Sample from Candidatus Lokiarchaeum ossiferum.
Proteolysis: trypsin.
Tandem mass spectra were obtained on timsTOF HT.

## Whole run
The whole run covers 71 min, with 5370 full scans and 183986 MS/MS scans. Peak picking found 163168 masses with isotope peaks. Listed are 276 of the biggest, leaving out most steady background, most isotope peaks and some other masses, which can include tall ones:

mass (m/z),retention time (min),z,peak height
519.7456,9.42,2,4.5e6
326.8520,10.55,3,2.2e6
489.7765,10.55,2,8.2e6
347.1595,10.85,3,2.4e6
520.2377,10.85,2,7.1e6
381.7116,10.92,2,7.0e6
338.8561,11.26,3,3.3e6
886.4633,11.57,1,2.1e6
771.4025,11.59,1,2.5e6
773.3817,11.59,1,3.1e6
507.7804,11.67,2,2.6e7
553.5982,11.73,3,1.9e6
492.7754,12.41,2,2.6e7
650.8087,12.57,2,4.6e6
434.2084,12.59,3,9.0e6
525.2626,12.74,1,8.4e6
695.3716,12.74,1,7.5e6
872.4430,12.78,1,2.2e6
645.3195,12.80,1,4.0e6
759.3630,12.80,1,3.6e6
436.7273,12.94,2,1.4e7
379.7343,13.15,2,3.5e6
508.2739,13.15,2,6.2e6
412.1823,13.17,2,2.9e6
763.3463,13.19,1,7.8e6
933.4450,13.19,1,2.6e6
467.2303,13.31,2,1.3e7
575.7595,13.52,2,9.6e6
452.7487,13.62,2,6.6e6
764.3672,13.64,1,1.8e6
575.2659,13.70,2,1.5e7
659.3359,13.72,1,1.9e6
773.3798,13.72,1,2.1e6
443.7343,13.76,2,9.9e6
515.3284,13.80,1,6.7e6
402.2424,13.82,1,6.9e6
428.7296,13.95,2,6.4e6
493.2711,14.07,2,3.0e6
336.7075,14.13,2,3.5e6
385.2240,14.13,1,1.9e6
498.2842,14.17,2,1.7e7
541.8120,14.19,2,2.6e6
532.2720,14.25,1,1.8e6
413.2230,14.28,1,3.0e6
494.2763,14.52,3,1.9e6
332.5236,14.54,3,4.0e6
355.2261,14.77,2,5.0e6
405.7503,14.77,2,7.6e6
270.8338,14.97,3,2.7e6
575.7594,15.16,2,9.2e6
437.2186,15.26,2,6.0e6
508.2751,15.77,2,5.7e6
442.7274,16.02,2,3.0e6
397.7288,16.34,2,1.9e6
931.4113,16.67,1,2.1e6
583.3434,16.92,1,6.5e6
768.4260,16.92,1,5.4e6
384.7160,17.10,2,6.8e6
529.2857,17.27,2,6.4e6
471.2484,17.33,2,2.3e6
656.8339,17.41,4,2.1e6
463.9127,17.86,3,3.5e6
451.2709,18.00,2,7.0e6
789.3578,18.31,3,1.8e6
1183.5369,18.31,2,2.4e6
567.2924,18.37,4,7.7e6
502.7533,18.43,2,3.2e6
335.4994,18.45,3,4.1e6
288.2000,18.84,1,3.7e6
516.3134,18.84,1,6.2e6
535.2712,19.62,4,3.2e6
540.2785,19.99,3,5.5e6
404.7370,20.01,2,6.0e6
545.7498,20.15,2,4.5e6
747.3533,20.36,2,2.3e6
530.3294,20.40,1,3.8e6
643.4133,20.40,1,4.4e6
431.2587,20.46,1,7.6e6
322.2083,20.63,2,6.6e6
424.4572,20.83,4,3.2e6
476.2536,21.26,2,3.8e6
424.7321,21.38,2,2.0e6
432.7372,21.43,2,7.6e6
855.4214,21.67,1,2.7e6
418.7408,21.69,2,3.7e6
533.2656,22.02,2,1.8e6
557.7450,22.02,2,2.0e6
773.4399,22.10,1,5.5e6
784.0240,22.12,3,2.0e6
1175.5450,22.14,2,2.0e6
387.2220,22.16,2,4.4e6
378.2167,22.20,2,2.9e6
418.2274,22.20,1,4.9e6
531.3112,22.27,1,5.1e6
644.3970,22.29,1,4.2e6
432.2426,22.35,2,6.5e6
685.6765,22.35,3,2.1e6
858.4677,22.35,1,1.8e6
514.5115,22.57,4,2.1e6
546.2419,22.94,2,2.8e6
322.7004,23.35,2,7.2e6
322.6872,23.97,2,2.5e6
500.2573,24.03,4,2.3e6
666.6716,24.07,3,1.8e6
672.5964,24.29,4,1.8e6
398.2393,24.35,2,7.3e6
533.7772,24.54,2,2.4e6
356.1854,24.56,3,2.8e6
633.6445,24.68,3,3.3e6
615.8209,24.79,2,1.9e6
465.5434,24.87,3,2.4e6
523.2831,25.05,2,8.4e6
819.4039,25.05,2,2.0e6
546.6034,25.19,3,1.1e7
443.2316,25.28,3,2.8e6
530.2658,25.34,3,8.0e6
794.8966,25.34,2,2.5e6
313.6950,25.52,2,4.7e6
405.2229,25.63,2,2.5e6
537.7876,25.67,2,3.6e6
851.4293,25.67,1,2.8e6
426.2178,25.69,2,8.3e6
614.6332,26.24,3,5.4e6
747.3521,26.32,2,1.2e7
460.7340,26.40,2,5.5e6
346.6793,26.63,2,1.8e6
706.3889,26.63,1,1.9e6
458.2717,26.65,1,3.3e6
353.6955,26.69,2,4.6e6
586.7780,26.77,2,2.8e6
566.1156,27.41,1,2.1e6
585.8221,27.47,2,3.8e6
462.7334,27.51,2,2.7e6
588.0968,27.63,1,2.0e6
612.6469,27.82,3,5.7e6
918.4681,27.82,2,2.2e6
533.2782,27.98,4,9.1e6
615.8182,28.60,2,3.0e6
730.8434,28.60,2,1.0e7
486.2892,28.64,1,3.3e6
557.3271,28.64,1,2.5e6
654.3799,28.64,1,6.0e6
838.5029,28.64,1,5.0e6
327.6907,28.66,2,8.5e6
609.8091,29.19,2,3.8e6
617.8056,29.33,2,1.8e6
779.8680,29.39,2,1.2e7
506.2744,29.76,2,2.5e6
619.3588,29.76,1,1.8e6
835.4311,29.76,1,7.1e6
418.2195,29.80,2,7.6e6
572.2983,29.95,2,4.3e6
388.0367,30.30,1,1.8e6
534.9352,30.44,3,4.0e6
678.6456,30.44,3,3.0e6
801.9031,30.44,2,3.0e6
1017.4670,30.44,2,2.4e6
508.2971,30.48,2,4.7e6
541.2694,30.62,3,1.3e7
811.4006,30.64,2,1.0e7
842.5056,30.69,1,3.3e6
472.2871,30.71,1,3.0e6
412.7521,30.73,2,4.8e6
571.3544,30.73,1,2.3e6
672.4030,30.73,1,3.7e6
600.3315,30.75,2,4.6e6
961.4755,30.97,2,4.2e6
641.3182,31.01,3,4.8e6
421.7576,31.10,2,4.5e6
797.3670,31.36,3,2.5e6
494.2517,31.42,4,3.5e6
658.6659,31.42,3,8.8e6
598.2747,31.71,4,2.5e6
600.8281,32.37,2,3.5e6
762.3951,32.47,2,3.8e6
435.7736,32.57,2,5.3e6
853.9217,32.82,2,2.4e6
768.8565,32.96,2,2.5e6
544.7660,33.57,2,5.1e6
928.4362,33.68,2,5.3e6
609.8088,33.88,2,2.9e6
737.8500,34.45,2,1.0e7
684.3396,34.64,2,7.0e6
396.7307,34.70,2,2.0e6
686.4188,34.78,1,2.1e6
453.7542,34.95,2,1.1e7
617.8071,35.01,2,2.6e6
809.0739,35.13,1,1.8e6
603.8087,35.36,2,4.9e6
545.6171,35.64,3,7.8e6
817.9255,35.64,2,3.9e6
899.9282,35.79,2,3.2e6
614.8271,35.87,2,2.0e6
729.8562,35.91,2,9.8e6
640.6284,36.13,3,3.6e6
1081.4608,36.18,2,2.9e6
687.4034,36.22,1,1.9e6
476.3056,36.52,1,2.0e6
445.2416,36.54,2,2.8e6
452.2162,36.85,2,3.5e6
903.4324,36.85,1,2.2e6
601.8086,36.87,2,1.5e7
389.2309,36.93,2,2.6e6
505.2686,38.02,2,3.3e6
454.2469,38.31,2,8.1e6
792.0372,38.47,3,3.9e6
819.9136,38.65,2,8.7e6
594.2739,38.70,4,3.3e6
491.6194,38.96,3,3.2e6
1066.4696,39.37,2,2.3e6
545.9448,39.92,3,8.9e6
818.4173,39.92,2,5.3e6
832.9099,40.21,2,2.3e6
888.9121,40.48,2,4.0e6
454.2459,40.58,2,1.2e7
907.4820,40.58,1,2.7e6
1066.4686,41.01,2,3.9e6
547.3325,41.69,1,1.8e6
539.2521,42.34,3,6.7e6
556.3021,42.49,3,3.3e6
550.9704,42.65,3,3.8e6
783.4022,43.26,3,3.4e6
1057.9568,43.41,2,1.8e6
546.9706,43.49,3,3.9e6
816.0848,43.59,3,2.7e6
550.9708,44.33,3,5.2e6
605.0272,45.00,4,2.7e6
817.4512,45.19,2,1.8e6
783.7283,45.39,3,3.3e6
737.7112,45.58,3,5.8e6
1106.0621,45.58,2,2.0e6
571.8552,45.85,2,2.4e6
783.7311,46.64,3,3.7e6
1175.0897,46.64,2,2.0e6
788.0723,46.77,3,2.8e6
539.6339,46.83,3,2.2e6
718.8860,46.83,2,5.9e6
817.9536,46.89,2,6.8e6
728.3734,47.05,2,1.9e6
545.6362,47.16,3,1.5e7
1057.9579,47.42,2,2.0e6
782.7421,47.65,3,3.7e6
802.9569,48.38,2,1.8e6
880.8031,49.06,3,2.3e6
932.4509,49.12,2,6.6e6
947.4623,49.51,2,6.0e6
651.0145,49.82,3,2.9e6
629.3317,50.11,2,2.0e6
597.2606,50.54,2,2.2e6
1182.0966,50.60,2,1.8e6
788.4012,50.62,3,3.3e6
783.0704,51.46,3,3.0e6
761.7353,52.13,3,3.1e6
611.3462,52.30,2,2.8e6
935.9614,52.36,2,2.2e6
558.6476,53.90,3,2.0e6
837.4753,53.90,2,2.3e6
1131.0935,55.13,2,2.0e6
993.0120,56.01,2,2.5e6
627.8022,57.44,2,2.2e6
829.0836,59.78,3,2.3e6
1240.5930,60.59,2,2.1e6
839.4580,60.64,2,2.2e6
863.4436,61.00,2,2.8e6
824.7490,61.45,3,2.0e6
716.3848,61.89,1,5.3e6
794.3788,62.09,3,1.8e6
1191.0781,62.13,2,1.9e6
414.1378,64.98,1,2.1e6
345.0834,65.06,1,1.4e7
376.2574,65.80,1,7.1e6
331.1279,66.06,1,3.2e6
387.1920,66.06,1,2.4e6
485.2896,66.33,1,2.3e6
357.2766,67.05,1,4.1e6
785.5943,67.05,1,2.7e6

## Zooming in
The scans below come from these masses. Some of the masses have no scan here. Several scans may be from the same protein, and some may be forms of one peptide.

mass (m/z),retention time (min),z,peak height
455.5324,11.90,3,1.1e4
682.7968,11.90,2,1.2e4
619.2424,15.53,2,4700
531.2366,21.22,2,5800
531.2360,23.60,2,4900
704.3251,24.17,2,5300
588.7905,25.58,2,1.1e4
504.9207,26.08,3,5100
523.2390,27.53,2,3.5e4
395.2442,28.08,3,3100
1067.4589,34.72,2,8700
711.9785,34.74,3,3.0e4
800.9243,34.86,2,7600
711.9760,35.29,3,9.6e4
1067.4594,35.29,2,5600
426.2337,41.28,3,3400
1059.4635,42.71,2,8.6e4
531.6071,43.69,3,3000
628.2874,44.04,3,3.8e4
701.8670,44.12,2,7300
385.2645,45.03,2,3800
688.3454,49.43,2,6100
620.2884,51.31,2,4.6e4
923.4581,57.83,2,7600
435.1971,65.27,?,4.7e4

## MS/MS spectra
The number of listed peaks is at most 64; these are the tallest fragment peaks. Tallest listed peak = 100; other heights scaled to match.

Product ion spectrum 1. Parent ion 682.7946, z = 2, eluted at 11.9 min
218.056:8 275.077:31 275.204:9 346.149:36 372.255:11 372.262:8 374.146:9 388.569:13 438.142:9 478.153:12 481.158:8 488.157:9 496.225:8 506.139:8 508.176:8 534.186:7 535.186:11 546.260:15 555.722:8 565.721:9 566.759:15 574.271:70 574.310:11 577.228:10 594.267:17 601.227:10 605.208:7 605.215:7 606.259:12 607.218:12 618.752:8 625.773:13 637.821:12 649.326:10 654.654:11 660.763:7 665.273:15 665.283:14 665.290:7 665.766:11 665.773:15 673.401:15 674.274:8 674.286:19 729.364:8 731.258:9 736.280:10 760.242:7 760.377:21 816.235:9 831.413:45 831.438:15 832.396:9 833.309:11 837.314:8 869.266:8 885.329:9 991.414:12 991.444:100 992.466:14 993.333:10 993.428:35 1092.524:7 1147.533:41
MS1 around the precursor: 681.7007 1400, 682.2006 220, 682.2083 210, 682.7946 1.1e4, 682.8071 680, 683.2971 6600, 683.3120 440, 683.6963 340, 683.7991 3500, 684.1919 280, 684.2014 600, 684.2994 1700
Ranked matches:
1. GC(+57.02)GVC(+57.02)ANNC(+57.02)PKK (prob. 0.99)
What each peak is:
275.204 y2
372.262 y3
760.377 y6
831.413 y7
991.444 y8
496.225 y8^2+
1147.533 y10
574.271 y10^2+
218.056 b2
275.077 b3
374.146 b4
534.186 b5
605.215 b6
833.309 b8
993.333 b9
601.227 b11-17^2+
674.286 precursor-17^2+

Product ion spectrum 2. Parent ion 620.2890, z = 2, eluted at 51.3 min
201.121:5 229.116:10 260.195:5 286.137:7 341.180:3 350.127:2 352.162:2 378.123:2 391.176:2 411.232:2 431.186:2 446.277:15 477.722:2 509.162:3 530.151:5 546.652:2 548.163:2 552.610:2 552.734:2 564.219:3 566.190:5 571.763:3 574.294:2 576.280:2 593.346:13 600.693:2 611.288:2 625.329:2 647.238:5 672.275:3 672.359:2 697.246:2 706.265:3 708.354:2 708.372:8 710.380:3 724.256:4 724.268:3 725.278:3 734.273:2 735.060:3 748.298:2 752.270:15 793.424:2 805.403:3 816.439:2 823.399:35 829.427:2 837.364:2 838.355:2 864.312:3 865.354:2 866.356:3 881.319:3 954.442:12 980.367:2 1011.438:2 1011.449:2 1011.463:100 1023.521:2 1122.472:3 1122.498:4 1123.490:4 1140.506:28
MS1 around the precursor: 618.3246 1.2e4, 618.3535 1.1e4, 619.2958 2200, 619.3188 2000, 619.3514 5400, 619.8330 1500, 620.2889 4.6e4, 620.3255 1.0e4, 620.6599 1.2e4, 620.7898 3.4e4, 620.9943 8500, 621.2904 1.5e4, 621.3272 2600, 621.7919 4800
Ranked matches:
1. VEGMDDFWLK (prob. 0.99)
What each peak is:
260.195 y2
446.277 y3
593.346 y4
708.372 y5
823.399 y6
954.442 y7
477.722 y7^2+
1011.463 y8
1140.506 y9
229.116 b2
286.137 b3
647.238 b6
980.367 b8
1122.498 y9-18
1123.490 y9-17
201.121 a2
611.288 precursor-18^2+

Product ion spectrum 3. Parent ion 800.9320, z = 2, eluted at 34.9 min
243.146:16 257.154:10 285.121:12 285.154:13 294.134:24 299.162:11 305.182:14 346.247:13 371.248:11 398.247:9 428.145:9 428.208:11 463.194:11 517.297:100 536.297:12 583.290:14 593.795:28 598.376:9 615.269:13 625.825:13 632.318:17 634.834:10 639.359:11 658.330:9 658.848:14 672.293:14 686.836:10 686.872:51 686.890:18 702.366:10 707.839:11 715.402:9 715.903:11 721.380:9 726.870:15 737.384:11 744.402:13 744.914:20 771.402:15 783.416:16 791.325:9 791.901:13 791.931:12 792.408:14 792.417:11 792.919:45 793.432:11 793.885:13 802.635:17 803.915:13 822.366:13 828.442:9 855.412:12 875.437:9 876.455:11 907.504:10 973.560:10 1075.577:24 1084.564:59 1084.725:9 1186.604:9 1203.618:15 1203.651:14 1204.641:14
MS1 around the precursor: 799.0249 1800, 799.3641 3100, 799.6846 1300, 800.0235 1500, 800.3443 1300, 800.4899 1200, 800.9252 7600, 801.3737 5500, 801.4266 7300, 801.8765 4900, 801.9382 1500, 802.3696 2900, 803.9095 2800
Ranked matches:
1. NGLIQSLKDDPSVSK (prob. 0.75)
What each peak is:
517.297 y5
632.318 y6
875.437 y8
1075.577 y10
1203.618 y11
658.848 y12^2+
715.402 y13^2+
285.154 b3
398.247 b4
1084.564 b10
634.834 b12^2+
1186.604 y11-17
593.795 y11-17^2+
625.825 b12-18^2+
791.931 precursor-18^2+
792.417 precursor-17^2+
715.903 y13^2+ M+1

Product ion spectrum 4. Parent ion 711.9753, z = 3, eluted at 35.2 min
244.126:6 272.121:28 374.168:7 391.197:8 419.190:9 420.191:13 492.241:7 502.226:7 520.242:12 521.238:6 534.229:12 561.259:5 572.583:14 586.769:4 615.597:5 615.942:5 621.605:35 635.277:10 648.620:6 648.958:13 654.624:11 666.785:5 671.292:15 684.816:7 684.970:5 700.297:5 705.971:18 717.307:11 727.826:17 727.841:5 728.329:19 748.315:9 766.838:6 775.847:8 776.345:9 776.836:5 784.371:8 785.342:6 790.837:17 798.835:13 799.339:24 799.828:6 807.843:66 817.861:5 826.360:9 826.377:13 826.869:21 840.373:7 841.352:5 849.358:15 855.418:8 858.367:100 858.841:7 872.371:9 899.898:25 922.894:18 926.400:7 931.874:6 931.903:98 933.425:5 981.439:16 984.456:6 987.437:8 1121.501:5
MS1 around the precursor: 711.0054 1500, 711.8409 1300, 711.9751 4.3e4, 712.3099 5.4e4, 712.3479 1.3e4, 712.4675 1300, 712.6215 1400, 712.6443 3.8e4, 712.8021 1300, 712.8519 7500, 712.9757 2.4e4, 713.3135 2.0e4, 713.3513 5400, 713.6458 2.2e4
Ranked matches:
1. GDVFTC(+57.02)SVM(+15.99)HEALHNHYT (prob. 0.99)
What each peak is:
420.191 y3
534.229 y4
671.292 y5
784.371 y6
855.418 y7
984.456 y8
1121.501 y9
561.259 y9^2+
727.826 y12^2+
807.843 y13^2+
858.367 y14^2+
931.903 y15^2+
621.605 y15^3+
981.439 y16^2+
654.624 y16^3+
272.121 b3
419.190 b4
520.242 b5
926.400 b16^2+
775.847 y13-64^2+
798.835 y13-18^2+
799.339 y13-17^2+
899.898 y15-64^2+
922.894 y15-18^2+
502.226 b5-18
849.358 b15-17^2+
244.126 a3
391.197 a4
705.971 precursor-18^3+
728.329 y12^2+ M+1
776.345 y13-64^2+ M+1

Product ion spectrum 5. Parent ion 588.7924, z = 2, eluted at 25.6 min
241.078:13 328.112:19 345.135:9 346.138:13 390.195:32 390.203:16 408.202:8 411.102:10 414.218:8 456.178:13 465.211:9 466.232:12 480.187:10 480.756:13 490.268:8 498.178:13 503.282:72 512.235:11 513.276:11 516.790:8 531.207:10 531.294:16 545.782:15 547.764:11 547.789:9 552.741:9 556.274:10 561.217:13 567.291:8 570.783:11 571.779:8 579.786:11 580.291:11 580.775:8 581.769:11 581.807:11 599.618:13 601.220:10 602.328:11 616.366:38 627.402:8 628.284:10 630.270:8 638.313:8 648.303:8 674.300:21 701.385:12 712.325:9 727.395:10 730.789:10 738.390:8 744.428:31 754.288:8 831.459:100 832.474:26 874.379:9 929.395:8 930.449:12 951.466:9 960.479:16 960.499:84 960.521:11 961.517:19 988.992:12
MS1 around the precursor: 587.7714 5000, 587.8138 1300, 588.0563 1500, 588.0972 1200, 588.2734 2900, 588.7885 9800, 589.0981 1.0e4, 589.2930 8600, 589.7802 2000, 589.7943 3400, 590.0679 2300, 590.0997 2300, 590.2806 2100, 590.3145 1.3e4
Ranked matches:
1. SEESQIIADGK (prob. 0.99)
What each peak is:
390.195 y4
503.282 y5
616.366 y6
744.428 y7
831.459 y8
960.499 y9
480.756 y9^2+
561.217 b5
674.300 b6
727.395 y7-17
328.112 b3-18
579.786 precursor-18^2+
580.291 precursor-18^2+ M+1

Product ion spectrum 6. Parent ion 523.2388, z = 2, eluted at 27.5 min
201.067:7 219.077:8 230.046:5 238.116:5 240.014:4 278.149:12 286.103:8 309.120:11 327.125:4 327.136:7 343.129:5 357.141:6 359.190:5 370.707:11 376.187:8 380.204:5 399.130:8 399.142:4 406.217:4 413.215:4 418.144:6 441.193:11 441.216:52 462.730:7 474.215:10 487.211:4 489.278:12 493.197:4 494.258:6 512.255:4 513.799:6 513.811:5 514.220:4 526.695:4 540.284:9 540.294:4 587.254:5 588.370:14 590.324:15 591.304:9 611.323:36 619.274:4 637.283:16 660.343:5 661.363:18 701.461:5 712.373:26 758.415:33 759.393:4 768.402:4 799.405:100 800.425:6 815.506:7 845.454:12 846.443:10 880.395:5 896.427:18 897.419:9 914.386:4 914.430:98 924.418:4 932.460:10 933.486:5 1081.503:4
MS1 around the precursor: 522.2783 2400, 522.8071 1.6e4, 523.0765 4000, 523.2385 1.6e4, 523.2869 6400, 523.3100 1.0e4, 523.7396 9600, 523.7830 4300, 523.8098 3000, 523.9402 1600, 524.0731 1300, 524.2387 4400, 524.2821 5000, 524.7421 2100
Ranked matches:
1. MDSTAVYMK (prob. 0.99)
What each peak is:
278.149 y2
441.216 y3
540.284 y4
611.323 y5
712.373 y6
799.405 y7
914.430 y8
896.427 y8-18
587.254 b6-18
219.077 a2
359.190 STAV internal
Likely interfering peptide: LSSPATLNSR [z=2] - y4 489.278, y5 590.324, y6 661.363, y7 758.415, y8 845.454

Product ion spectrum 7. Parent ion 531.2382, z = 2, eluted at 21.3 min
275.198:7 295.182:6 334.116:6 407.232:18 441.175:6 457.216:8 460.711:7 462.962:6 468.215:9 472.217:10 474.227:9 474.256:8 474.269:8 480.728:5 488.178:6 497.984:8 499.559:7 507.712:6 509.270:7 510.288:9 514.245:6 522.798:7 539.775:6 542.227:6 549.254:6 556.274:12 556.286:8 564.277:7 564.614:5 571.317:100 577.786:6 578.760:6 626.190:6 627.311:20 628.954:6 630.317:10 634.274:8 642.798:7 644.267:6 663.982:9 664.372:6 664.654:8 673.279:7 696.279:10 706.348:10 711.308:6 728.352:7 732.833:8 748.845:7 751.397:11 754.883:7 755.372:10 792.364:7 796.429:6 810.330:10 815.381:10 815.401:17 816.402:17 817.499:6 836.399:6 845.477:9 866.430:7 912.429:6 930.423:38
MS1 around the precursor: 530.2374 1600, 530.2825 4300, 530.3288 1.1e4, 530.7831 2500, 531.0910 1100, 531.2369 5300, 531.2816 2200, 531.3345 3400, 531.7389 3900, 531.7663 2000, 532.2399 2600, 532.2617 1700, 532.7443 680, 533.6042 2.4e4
Compared with scan 6, this peptide measures about 16.00 Da heavier. Moved by the same mass: scan 6's y3 to 457.216, y4 to 556.274, y5 to 627.311, y7 to 815.401, y8 to 930.423.
Ranked matches:
1. MDSTAVYM(+15.99)K (prob. 0.99)
What each peak is:
457.216 y3
556.274 y4
627.311 y5
728.352 y6
815.401 y7
930.423 y8
751.397 y7-64
912.429 y8-18
488.178 b5-18
816.402 y7 M+1

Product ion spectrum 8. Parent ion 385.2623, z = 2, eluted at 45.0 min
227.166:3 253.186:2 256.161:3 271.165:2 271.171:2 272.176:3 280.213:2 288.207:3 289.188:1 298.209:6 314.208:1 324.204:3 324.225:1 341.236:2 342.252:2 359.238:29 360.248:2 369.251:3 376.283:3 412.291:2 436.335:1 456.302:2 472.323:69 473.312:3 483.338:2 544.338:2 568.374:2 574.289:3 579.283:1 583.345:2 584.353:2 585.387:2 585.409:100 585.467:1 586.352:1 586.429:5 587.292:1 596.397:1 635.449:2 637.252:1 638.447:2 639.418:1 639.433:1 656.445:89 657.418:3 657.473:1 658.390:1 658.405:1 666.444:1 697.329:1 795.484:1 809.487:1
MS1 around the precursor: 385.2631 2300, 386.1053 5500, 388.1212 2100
Ranked matches:
1. LAILAIR (prob. 0.90)
What each peak is:
288.207 y2
359.238 y3
472.323 y4
585.409 y5
656.445 y6
298.209 b3
271.171 y2-17
568.374 y5-17
639.418 y6-17
369.251 AILA internal

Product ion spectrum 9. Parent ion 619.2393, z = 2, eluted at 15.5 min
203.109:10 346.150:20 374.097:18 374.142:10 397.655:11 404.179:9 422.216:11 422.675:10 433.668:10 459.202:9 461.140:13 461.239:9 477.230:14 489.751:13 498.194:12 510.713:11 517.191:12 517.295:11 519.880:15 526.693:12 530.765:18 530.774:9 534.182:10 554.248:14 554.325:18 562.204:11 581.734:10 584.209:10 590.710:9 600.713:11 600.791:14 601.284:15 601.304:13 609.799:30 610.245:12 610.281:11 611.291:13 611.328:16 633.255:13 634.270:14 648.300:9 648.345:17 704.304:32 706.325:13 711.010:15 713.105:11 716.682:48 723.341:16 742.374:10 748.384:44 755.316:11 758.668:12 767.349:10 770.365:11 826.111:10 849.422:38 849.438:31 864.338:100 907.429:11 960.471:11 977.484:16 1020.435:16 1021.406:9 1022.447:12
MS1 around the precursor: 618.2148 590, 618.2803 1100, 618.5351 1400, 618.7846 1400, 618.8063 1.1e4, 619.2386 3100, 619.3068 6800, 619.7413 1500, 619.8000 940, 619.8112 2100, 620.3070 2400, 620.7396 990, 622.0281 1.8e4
Ranked matches:
1. GC(+57.02)GVC(+57.02)AN(+0.98)NC(+57.02)PK (prob. 0.20)
2. GC(+57.02)GVC(+57.02)ANN(+0.98)C(+57.02)PK (prob. 0.20)
The doubt is over which residue is modified.
What each peak is, taking the likeliest candidate:
633.255 y5
704.304 y6
864.338 y7
1020.435 y9
510.713 y9^2+
374.142 b4
534.182 b5
610.245 precursor-18^2+

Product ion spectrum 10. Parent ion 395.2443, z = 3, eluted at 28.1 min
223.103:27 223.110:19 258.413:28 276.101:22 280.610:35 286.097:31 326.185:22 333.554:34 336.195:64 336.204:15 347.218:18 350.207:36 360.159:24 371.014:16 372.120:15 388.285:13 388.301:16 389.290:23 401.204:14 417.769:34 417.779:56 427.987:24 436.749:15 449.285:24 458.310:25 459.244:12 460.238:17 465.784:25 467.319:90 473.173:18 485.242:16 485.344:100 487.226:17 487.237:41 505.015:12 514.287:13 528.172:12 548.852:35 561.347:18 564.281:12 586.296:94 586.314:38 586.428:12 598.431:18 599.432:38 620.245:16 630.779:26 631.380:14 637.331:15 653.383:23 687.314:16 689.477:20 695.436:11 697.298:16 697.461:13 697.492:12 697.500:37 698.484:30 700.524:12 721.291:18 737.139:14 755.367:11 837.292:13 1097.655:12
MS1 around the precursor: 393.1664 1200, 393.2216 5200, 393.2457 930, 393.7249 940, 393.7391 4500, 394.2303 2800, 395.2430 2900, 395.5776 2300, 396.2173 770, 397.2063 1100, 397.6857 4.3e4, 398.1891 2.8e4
Ranked matches:
1. SYVHVIPIKK (prob. 0.99)
What each peak is:
388.285 y3
485.344 y4
598.431 y5
697.500 y6
417.779 y7^2+
467.319 y8^2+
548.852 y9^2+
487.226 b4
586.296 b5
223.110 a2
336.204 VHV internal
449.285 VHVI internal

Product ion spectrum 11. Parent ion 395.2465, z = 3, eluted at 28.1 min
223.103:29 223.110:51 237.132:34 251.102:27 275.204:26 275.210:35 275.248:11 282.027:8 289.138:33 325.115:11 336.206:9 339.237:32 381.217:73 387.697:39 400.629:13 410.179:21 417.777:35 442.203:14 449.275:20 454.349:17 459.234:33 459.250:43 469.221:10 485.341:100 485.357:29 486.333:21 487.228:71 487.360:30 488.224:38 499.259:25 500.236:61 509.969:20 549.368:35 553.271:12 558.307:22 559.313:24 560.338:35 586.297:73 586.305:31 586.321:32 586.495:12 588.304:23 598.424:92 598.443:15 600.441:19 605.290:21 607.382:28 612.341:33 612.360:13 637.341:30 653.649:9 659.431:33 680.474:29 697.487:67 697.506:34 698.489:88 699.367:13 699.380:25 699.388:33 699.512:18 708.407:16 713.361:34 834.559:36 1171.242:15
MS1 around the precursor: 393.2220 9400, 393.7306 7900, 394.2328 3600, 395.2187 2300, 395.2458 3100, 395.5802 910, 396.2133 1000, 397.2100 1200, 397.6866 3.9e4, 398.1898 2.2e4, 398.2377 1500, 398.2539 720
The same precursor as scan 10 and at about the same time. Shared peaks include that scan's b4, b5, y4, y5, y6 and y7^2+.
Ranked matches:
1. SYVHVIPIKK (prob. 0.99)
What each peak is:
275.210 y2
485.341 y4
598.424 y5
697.506 y6
834.559 y7
417.777 y7^2+
251.102 b2
487.228 b4
586.297 b5
699.380 b6
680.474 y6-17
469.221 b4-18
223.110 a2
459.234 a4
339.237 PIK internal

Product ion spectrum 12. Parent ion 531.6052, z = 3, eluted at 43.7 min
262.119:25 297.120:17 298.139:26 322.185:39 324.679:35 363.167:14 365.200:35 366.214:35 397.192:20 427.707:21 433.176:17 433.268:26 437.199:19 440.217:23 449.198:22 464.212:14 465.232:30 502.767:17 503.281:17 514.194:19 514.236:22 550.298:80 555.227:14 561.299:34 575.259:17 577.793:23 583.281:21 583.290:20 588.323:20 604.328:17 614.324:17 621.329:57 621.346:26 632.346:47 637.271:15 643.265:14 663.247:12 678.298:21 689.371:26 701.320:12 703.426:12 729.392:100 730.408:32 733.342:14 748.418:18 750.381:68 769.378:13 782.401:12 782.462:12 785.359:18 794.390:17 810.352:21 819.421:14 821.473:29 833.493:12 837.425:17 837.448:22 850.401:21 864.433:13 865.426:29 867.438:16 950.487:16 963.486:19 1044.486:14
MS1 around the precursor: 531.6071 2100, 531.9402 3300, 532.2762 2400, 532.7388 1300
Ranked matches:
1. ALHLDAENPAEVWK (prob. 0.99)
What each peak is:
561.299 y4
632.346 y5
729.392 y6
365.200 y6^2+
322.185 b3
550.298 b5
621.329 b6
750.381 b7
864.433 b8
614.324 y5-18
298.139 PAE internal
583.290 PAEVW internal

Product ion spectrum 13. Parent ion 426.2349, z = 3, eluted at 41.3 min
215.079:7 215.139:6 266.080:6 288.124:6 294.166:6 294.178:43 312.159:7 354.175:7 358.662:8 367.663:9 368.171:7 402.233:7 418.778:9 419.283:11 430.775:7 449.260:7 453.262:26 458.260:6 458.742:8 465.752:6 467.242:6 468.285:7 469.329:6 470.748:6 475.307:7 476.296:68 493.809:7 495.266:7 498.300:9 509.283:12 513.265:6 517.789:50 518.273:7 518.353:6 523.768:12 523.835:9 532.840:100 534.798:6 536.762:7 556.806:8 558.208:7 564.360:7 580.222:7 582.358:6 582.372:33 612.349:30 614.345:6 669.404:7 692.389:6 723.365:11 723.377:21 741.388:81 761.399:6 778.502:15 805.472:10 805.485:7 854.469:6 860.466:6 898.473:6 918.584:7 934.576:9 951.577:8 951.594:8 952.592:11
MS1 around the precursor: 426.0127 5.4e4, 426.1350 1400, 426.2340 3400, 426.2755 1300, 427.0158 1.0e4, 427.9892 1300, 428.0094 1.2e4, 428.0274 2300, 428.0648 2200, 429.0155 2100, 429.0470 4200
Ranked matches:
1. EIENIRLDFK (prob. 0.55)
What each peak is:
294.178 y2
453.262 y7^2+
517.789 y8^2+
215.139 a2

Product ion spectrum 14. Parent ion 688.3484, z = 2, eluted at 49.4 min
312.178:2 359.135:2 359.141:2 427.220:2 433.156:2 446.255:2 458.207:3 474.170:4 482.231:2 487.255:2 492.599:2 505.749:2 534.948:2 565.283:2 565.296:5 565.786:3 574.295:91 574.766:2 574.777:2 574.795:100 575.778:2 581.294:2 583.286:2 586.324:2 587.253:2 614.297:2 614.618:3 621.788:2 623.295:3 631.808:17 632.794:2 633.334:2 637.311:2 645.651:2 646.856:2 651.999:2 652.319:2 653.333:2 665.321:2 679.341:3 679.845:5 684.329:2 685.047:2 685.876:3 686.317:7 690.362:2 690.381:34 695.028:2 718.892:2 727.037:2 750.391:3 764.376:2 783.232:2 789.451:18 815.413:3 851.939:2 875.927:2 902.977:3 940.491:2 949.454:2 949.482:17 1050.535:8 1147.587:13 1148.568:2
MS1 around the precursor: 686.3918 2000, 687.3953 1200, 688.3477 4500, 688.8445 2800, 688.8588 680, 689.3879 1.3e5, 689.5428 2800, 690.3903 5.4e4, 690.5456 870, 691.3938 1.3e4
Ranked matches:
1. IDPTC(+57.02)VPFLEGK (prob. 0.99)
What each peak is:
446.255 y4
690.381 y6
789.451 y7
949.482 y8
1050.535 y9
1147.587 y10
574.295 y10^2+
631.808 y11^2+
427.220 b4
587.253 b5
686.317 b6
565.283 y10-18^2+
565.786 y10-17^2+
623.295 y11-17^2+
679.341 precursor-18^2+
679.845 precursor-17^2+
359.141 PTC(+57.02) internal
458.207 PTC(+57.02)V internal
487.255 PFLE internal
574.795 y10^2+ M+1

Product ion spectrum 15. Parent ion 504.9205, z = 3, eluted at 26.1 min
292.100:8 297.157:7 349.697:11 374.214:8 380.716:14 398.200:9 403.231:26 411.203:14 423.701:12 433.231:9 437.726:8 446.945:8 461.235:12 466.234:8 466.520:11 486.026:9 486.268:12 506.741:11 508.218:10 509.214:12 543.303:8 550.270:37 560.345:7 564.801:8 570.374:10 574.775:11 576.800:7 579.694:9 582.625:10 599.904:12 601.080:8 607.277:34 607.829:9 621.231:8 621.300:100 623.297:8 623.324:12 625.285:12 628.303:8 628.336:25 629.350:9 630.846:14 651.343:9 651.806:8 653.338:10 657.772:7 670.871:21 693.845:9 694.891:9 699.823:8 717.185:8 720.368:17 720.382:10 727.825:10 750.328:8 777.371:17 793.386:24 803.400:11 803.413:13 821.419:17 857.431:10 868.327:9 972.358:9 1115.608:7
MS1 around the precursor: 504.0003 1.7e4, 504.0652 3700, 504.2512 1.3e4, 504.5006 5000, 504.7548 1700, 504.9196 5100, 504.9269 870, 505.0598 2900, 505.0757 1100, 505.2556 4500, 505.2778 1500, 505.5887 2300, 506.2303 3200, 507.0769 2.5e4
Ranked matches: unidentified

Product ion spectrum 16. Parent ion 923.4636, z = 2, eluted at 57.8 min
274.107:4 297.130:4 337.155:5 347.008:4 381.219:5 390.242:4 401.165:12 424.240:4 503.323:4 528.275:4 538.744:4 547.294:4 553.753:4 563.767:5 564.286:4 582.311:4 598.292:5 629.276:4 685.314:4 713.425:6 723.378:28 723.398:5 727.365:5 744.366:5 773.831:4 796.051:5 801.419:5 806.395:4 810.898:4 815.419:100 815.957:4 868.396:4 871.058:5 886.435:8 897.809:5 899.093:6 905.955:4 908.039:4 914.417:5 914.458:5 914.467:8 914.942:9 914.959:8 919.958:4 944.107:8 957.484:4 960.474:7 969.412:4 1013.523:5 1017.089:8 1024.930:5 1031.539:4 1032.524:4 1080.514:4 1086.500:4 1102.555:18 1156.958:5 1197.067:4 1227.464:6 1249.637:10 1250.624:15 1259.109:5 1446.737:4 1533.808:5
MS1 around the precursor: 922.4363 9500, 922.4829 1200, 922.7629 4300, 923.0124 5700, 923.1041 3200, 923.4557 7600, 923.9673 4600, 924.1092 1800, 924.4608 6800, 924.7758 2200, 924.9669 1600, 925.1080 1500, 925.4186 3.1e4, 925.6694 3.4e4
Ranked matches:
1. DTPSPVFAAAEEEILEK (prob. 0.99)
What each peak is:
960.474 y8
1031.539 y9
1102.555 y10
1249.637 y11
723.378 y13^2+
815.419 y15^2+
401.165 b4
744.366 b7
886.435 b9
957.484 b10
1086.500 b11
1013.523 y9-18
914.458 precursor-18^2+
914.942 precursor-17^2+
914.959 precursor-18^2+ M+1

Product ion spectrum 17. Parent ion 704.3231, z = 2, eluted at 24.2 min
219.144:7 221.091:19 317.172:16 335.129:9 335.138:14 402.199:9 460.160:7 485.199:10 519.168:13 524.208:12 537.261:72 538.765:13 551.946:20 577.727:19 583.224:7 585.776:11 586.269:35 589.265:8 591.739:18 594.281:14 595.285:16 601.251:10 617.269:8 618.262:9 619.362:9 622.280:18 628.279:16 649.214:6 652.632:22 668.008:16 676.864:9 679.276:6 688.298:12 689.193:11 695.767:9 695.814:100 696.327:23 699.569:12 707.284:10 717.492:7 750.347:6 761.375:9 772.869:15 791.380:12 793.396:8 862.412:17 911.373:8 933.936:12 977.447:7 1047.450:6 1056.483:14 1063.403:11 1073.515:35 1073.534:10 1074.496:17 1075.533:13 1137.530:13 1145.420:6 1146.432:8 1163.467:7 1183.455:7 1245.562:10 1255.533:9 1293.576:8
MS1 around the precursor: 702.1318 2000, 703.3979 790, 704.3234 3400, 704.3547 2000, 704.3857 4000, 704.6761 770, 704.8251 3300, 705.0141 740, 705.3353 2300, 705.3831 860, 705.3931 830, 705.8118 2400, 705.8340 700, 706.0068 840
Ranked matches:
1. YGNPNASDEDVVK (prob. 0.90)
What each peak is:
791.380 y7
862.412 y8
1073.515 y10
537.261 y10^2+
594.281 y11^2+
221.091 b2
335.138 b3
617.269 b6
1063.403 b10
1056.483 y10-17
585.776 y11-17^2+
695.814 precursor-17^2+
485.199 PNASD internal

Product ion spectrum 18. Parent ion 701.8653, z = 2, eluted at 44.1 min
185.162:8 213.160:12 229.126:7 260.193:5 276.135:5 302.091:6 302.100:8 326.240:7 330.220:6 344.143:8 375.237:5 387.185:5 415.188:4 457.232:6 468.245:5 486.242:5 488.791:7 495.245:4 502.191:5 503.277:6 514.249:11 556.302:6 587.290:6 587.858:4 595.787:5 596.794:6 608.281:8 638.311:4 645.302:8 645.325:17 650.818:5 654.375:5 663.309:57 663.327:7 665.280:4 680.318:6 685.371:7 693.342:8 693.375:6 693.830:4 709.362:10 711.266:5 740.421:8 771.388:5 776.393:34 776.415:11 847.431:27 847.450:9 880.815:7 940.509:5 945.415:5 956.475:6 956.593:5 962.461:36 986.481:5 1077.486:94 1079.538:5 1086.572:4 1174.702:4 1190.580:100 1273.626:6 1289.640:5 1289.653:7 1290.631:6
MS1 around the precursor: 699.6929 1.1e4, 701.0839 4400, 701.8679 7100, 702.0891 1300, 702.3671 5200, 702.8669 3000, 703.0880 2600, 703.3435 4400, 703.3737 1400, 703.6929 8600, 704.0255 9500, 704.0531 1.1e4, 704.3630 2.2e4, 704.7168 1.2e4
Ranked matches:
1. IVIDDAIC(+57.02)ENLK (prob. 0.99)
What each peak is:
260.193 y2
503.277 y4
663.309 y5
776.393 y6
847.431 y7
962.461 y8
1077.486 y9
1190.580 y10
595.787 y10^2+
1289.640 y11
645.325 y11^2+
213.160 b2
326.240 b3
556.302 b5
740.421 b7
645.302 y5-18
185.162 a2
693.342 precursor-17^2+
302.100 DDA internal
344.143 IDD internal

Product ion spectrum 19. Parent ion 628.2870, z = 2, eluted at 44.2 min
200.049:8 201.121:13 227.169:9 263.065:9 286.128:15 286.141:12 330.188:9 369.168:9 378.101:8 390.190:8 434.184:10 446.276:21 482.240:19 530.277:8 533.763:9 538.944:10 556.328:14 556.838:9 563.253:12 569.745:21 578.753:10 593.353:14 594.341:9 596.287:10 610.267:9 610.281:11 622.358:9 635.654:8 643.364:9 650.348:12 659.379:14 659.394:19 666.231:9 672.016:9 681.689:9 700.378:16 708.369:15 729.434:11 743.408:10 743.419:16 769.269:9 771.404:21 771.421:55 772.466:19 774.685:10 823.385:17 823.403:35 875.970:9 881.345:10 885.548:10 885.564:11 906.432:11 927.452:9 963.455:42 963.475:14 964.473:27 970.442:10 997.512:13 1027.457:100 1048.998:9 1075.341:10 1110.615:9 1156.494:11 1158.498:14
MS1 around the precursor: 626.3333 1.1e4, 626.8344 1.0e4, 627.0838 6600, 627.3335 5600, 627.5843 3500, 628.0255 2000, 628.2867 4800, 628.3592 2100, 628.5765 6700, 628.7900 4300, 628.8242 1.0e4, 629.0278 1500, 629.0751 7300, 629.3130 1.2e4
Against scan 2, the neutral mass is about 16.00 Da heavier. The peaks in common include scan 2's b3, y3, y4, y5 and y6. Shifted by that mass: that scan's y7 to 970.442, y8 to 1027.457, y9 to 1156.494.
Ranked matches:
1. VEGM(+15.99)DDFWLK (prob. 0.99)
What each peak is:
446.276 y3
593.353 y4
708.369 y5
823.403 y6
970.442 y7
1027.457 y8
1156.494 y9
578.753 y9^2+
286.141 b3
906.432 y7-64
963.455 y8-64
569.745 y9-18^2+
201.121 a2
596.287 precursor-64^2+

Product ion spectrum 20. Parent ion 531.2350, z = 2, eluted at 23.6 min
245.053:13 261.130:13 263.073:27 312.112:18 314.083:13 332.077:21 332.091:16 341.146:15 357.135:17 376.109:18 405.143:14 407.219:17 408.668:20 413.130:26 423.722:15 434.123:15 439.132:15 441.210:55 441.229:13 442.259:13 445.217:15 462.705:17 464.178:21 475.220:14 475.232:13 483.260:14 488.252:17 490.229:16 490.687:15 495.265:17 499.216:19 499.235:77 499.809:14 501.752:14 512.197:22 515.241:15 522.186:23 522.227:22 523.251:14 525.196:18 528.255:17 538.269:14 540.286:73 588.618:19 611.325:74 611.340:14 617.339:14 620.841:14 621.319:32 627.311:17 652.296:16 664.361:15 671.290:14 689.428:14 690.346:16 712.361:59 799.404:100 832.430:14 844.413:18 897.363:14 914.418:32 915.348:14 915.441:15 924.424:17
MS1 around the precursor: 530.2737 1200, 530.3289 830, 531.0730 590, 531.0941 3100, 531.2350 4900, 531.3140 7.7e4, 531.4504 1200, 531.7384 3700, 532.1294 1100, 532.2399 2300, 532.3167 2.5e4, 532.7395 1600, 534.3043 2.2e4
Against scan 6, this peptide measures about 15.99 Da heavier. The peaks in common include that scan's y3, y4, y5, y6, y7 and y8.
Ranked matches:
1. M(+15.99)DSTAVYMK (prob. 0.99)
What each peak is:
441.210 y3
540.286 y4
611.325 y5
712.361 y6
799.404 y7
914.418 y8
263.073 b2
522.186 b5
915.348 b8
261.130 y2-17
523.251 y4-17
332.091 b3-18
897.363 b8-18
499.235 precursor-64^2+
522.227 precursor-18^2+

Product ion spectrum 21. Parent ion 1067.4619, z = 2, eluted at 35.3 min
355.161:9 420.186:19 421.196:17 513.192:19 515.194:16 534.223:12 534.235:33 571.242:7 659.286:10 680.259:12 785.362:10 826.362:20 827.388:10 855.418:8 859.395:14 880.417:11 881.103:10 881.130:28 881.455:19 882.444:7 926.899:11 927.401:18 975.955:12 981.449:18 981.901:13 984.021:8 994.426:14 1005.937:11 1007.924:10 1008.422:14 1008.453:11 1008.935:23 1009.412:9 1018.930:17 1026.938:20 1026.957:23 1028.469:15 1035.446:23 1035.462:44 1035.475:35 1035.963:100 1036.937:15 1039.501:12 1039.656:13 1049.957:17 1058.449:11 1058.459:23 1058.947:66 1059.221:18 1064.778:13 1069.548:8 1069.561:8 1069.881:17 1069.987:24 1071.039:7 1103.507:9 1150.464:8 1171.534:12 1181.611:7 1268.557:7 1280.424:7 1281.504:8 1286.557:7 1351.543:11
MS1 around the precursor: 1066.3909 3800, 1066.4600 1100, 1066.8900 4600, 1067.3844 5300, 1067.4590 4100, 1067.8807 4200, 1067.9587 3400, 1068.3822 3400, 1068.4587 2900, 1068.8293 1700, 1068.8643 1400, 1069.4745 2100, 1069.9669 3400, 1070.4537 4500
The same neutral mass as scan 4, at another charge and at about the same time. Recurring here: that scan's y3, y4, y7 and y16^2+.
Ranked matches:
1. GDVFTC(+57.02)SVM(+15.99)HEALHNHYT (prob. 0.70)
What each peak is:
420.186 y3
534.235 y4
855.418 y7
1268.557 y10
981.449 y16^2+
680.259 b6
1150.464 b10
1007.924 b17^2+
1103.507 y9-18
1286.557 b12-64
1035.462 precursor-64^2+
1058.459 precursor-18^2+
1058.947 precursor-17^2+
1008.422 b17^2+ M+1
1035.963 precursor-64^2+ M+1

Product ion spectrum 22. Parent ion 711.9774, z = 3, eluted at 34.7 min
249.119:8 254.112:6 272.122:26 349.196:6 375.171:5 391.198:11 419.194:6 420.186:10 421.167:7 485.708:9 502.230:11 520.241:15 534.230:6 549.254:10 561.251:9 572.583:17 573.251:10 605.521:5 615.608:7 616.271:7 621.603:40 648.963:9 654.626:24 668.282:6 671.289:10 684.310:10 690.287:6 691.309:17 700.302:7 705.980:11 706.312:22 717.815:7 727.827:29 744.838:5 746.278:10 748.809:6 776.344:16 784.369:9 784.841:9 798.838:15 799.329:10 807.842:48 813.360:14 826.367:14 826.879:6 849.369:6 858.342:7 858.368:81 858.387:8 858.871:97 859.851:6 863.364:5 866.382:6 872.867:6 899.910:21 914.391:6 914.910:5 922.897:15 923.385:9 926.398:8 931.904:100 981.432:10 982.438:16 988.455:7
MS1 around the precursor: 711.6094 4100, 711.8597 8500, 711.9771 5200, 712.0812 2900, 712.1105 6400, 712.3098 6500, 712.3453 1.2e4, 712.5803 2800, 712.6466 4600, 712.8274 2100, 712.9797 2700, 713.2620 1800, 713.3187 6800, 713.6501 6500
Same precursor as scan 4. Recurring here: scan 4's y9^2+, y12^2+, y13^2+, y14^2+, y15^2+, y15^3+, y16^2+ and y16^3+.
Ranked matches:
1. GDVFTC(+57.02)SVM(+15.99)HEALHNHYT (prob. 0.98)
What each peak is:
420.186 y3
534.230 y4
671.289 y5
784.369 y6
561.251 y9^2+
684.310 y11^2+
727.827 y12^2+
807.842 y13^2+
858.368 y14^2+
931.904 y15^2+
621.603 y15^3+
981.432 y16^2+
654.626 y16^3+
272.122 b3
419.194 b4
520.241 b5
866.382 b8
926.398 b16^2+
798.838 y13-18^2+
799.329 y13-17^2+
826.367 y14-64^2+
922.897 y15-18^2+
923.385 y15-17^2+
254.112 b3-18
502.230 b5-18
849.369 b15-17^2+
391.198 a4
705.980 precursor-18^3+
706.312 precursor-17^3+
858.871 y14^2+ M+1

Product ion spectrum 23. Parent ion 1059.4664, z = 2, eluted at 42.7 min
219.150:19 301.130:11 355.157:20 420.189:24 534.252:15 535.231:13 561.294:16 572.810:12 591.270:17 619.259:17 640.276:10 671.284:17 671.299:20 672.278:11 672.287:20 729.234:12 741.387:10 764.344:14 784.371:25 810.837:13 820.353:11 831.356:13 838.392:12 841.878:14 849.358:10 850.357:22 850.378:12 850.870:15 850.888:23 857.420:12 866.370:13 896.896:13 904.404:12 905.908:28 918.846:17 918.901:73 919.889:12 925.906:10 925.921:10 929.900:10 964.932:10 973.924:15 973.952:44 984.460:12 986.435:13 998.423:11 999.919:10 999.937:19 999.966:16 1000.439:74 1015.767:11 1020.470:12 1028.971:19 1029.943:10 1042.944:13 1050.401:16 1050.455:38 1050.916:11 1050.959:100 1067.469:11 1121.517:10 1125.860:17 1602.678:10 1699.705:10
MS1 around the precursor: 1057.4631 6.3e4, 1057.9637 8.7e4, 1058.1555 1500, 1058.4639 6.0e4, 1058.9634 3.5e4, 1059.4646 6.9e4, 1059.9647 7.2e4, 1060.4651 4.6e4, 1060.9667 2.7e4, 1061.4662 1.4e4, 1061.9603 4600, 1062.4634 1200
Against scan 4, the neutral mass is about 15.99 Da lighter. Recurring here: scan 4's y3, y5, y6, y8 and y9. Shifted by that mass, divided by the ion's charge: scan 4's y14^2+ to 850.378.
Ranked matches:
1. GDVFTC(+57.02)SVMHEALHNHYT (prob. 0.75)
What each peak is:
420.189 y3
671.284 y5
784.371 y6
984.460 y8
1121.517 y9
1699.705 y14
850.378 y14^2+
866.370 b8
999.937 b17^2+
838.392 y7-17
964.932 y16-17^2+
1050.455 precursor-18^2+
1050.959 precursor-17^2+

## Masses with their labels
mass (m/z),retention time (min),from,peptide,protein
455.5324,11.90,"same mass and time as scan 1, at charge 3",GC(+57.02)GVC(+57.02)ANNC(+57.02)PKK,Ion-translocating oxidoreductase complex subunit B (A0ABY6HRK4)
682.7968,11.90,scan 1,GC(+57.02)GVC(+57.02)ANNC(+57.02)PKK,Ion-translocating oxidoreductase complex subunit B (A0ABY6HRK4)
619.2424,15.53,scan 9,GC(+57.02)GVC(+57.02)AN(+0.98)NC(+57.02)PK (only a guess),"Ion-translocating oxidoreductase complex subunit B (A0ABY6HRK4), if the peptide is right"
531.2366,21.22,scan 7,MDSTAVYM(+15.99)K,SCP2 domain-containing protein (A0ABY6HUN1)
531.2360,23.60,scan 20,M(+15.99)DSTAVYMK,SCP2 domain-containing protein (A0ABY6HUN1)
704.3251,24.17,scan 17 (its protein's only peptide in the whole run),YGNPNASDEDVVK,Vitamin B12 import ATP-binding protein BtuD (A0ABY6HPR3) (rests on one peptide)
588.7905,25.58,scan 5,SEESQIIADGK,Aminopeptidase (A0ABY6HTI4)
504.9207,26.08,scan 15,not assigned,-
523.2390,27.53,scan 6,MDSTAVYMK,SCP2 domain-containing protein (A0ABY6HUN1)
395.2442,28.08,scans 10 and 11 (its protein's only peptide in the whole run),SYVHVIPIKK,Cdc6 C-terminal domain-containing protein (A0ABY6HW33) (rests on one peptide)
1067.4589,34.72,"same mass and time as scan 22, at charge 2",GDVFTC(+57.02)SVM(+15.99)HEALHNHYT,-
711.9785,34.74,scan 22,GDVFTC(+57.02)SVM(+15.99)HEALHNHYT,-
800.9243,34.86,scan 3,NGLIQSLKDDPSVSK (uncertain),-
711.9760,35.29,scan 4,GDVFTC(+57.02)SVM(+15.99)HEALHNHYT,-
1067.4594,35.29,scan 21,GDVFTC(+57.02)SVM(+15.99)HEALHNHYT (uncertain),-
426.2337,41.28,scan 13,EIENIRLDFK (uncertain),"Aminopeptidase (A0ABY6HTI4), if the peptide is right"
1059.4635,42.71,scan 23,GDVFTC(+57.02)SVMHEALHNHYT (uncertain),-
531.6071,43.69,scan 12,ALHLDAENPAEVWK,Aminopeptidase (A0ABY6HTI4)
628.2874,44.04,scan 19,VEGM(+15.99)DDFWLK,SCP2 domain-containing protein (A0ABY6HUN1)
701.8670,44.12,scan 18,IVIDDAIC(+57.02)ENLK,Proteasome assembly chaperone family protein (A0ABY6HXJ8)
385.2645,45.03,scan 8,LAILAIR,Aminopeptidase (A0ABY6HTI4)
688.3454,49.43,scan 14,IDPTC(+57.02)VPFLEGK,Proteasome assembly chaperone family protein (A0ABY6HXJ8)
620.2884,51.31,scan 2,VEGMDDFWLK,SCP2 domain-containing protein (A0ABY6HUN1)
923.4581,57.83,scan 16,DTPSPVFAAAEEEILEK,Proteasome assembly chaperone family protein (A0ABY6HXJ8)
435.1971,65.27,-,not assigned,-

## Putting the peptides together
- Scans 2, 6, 7, 19 and 20: 2 peptides of SCP2 domain-containing protein (NEF87_003518, A0ABY6HUN1). These scans cover residues 53-62 and 97-105 of its 135 residues.
- Scans 5, 8 and 12: 3 peptides of Aminopeptidase (NEF87_003113, A0ABY6HTI4). These scans cover residues 9-15, 166-179 and 350-360 of its 370 residues. Scan 13 may belong here too.
- Scans 14, 16 and 18: 3 peptides of Proteasome assembly chaperone family protein (NEF87_004525, A0ABY6HXJ8). These scans cover residues 11-22, 26-37 and 153-169 of its 273 residues.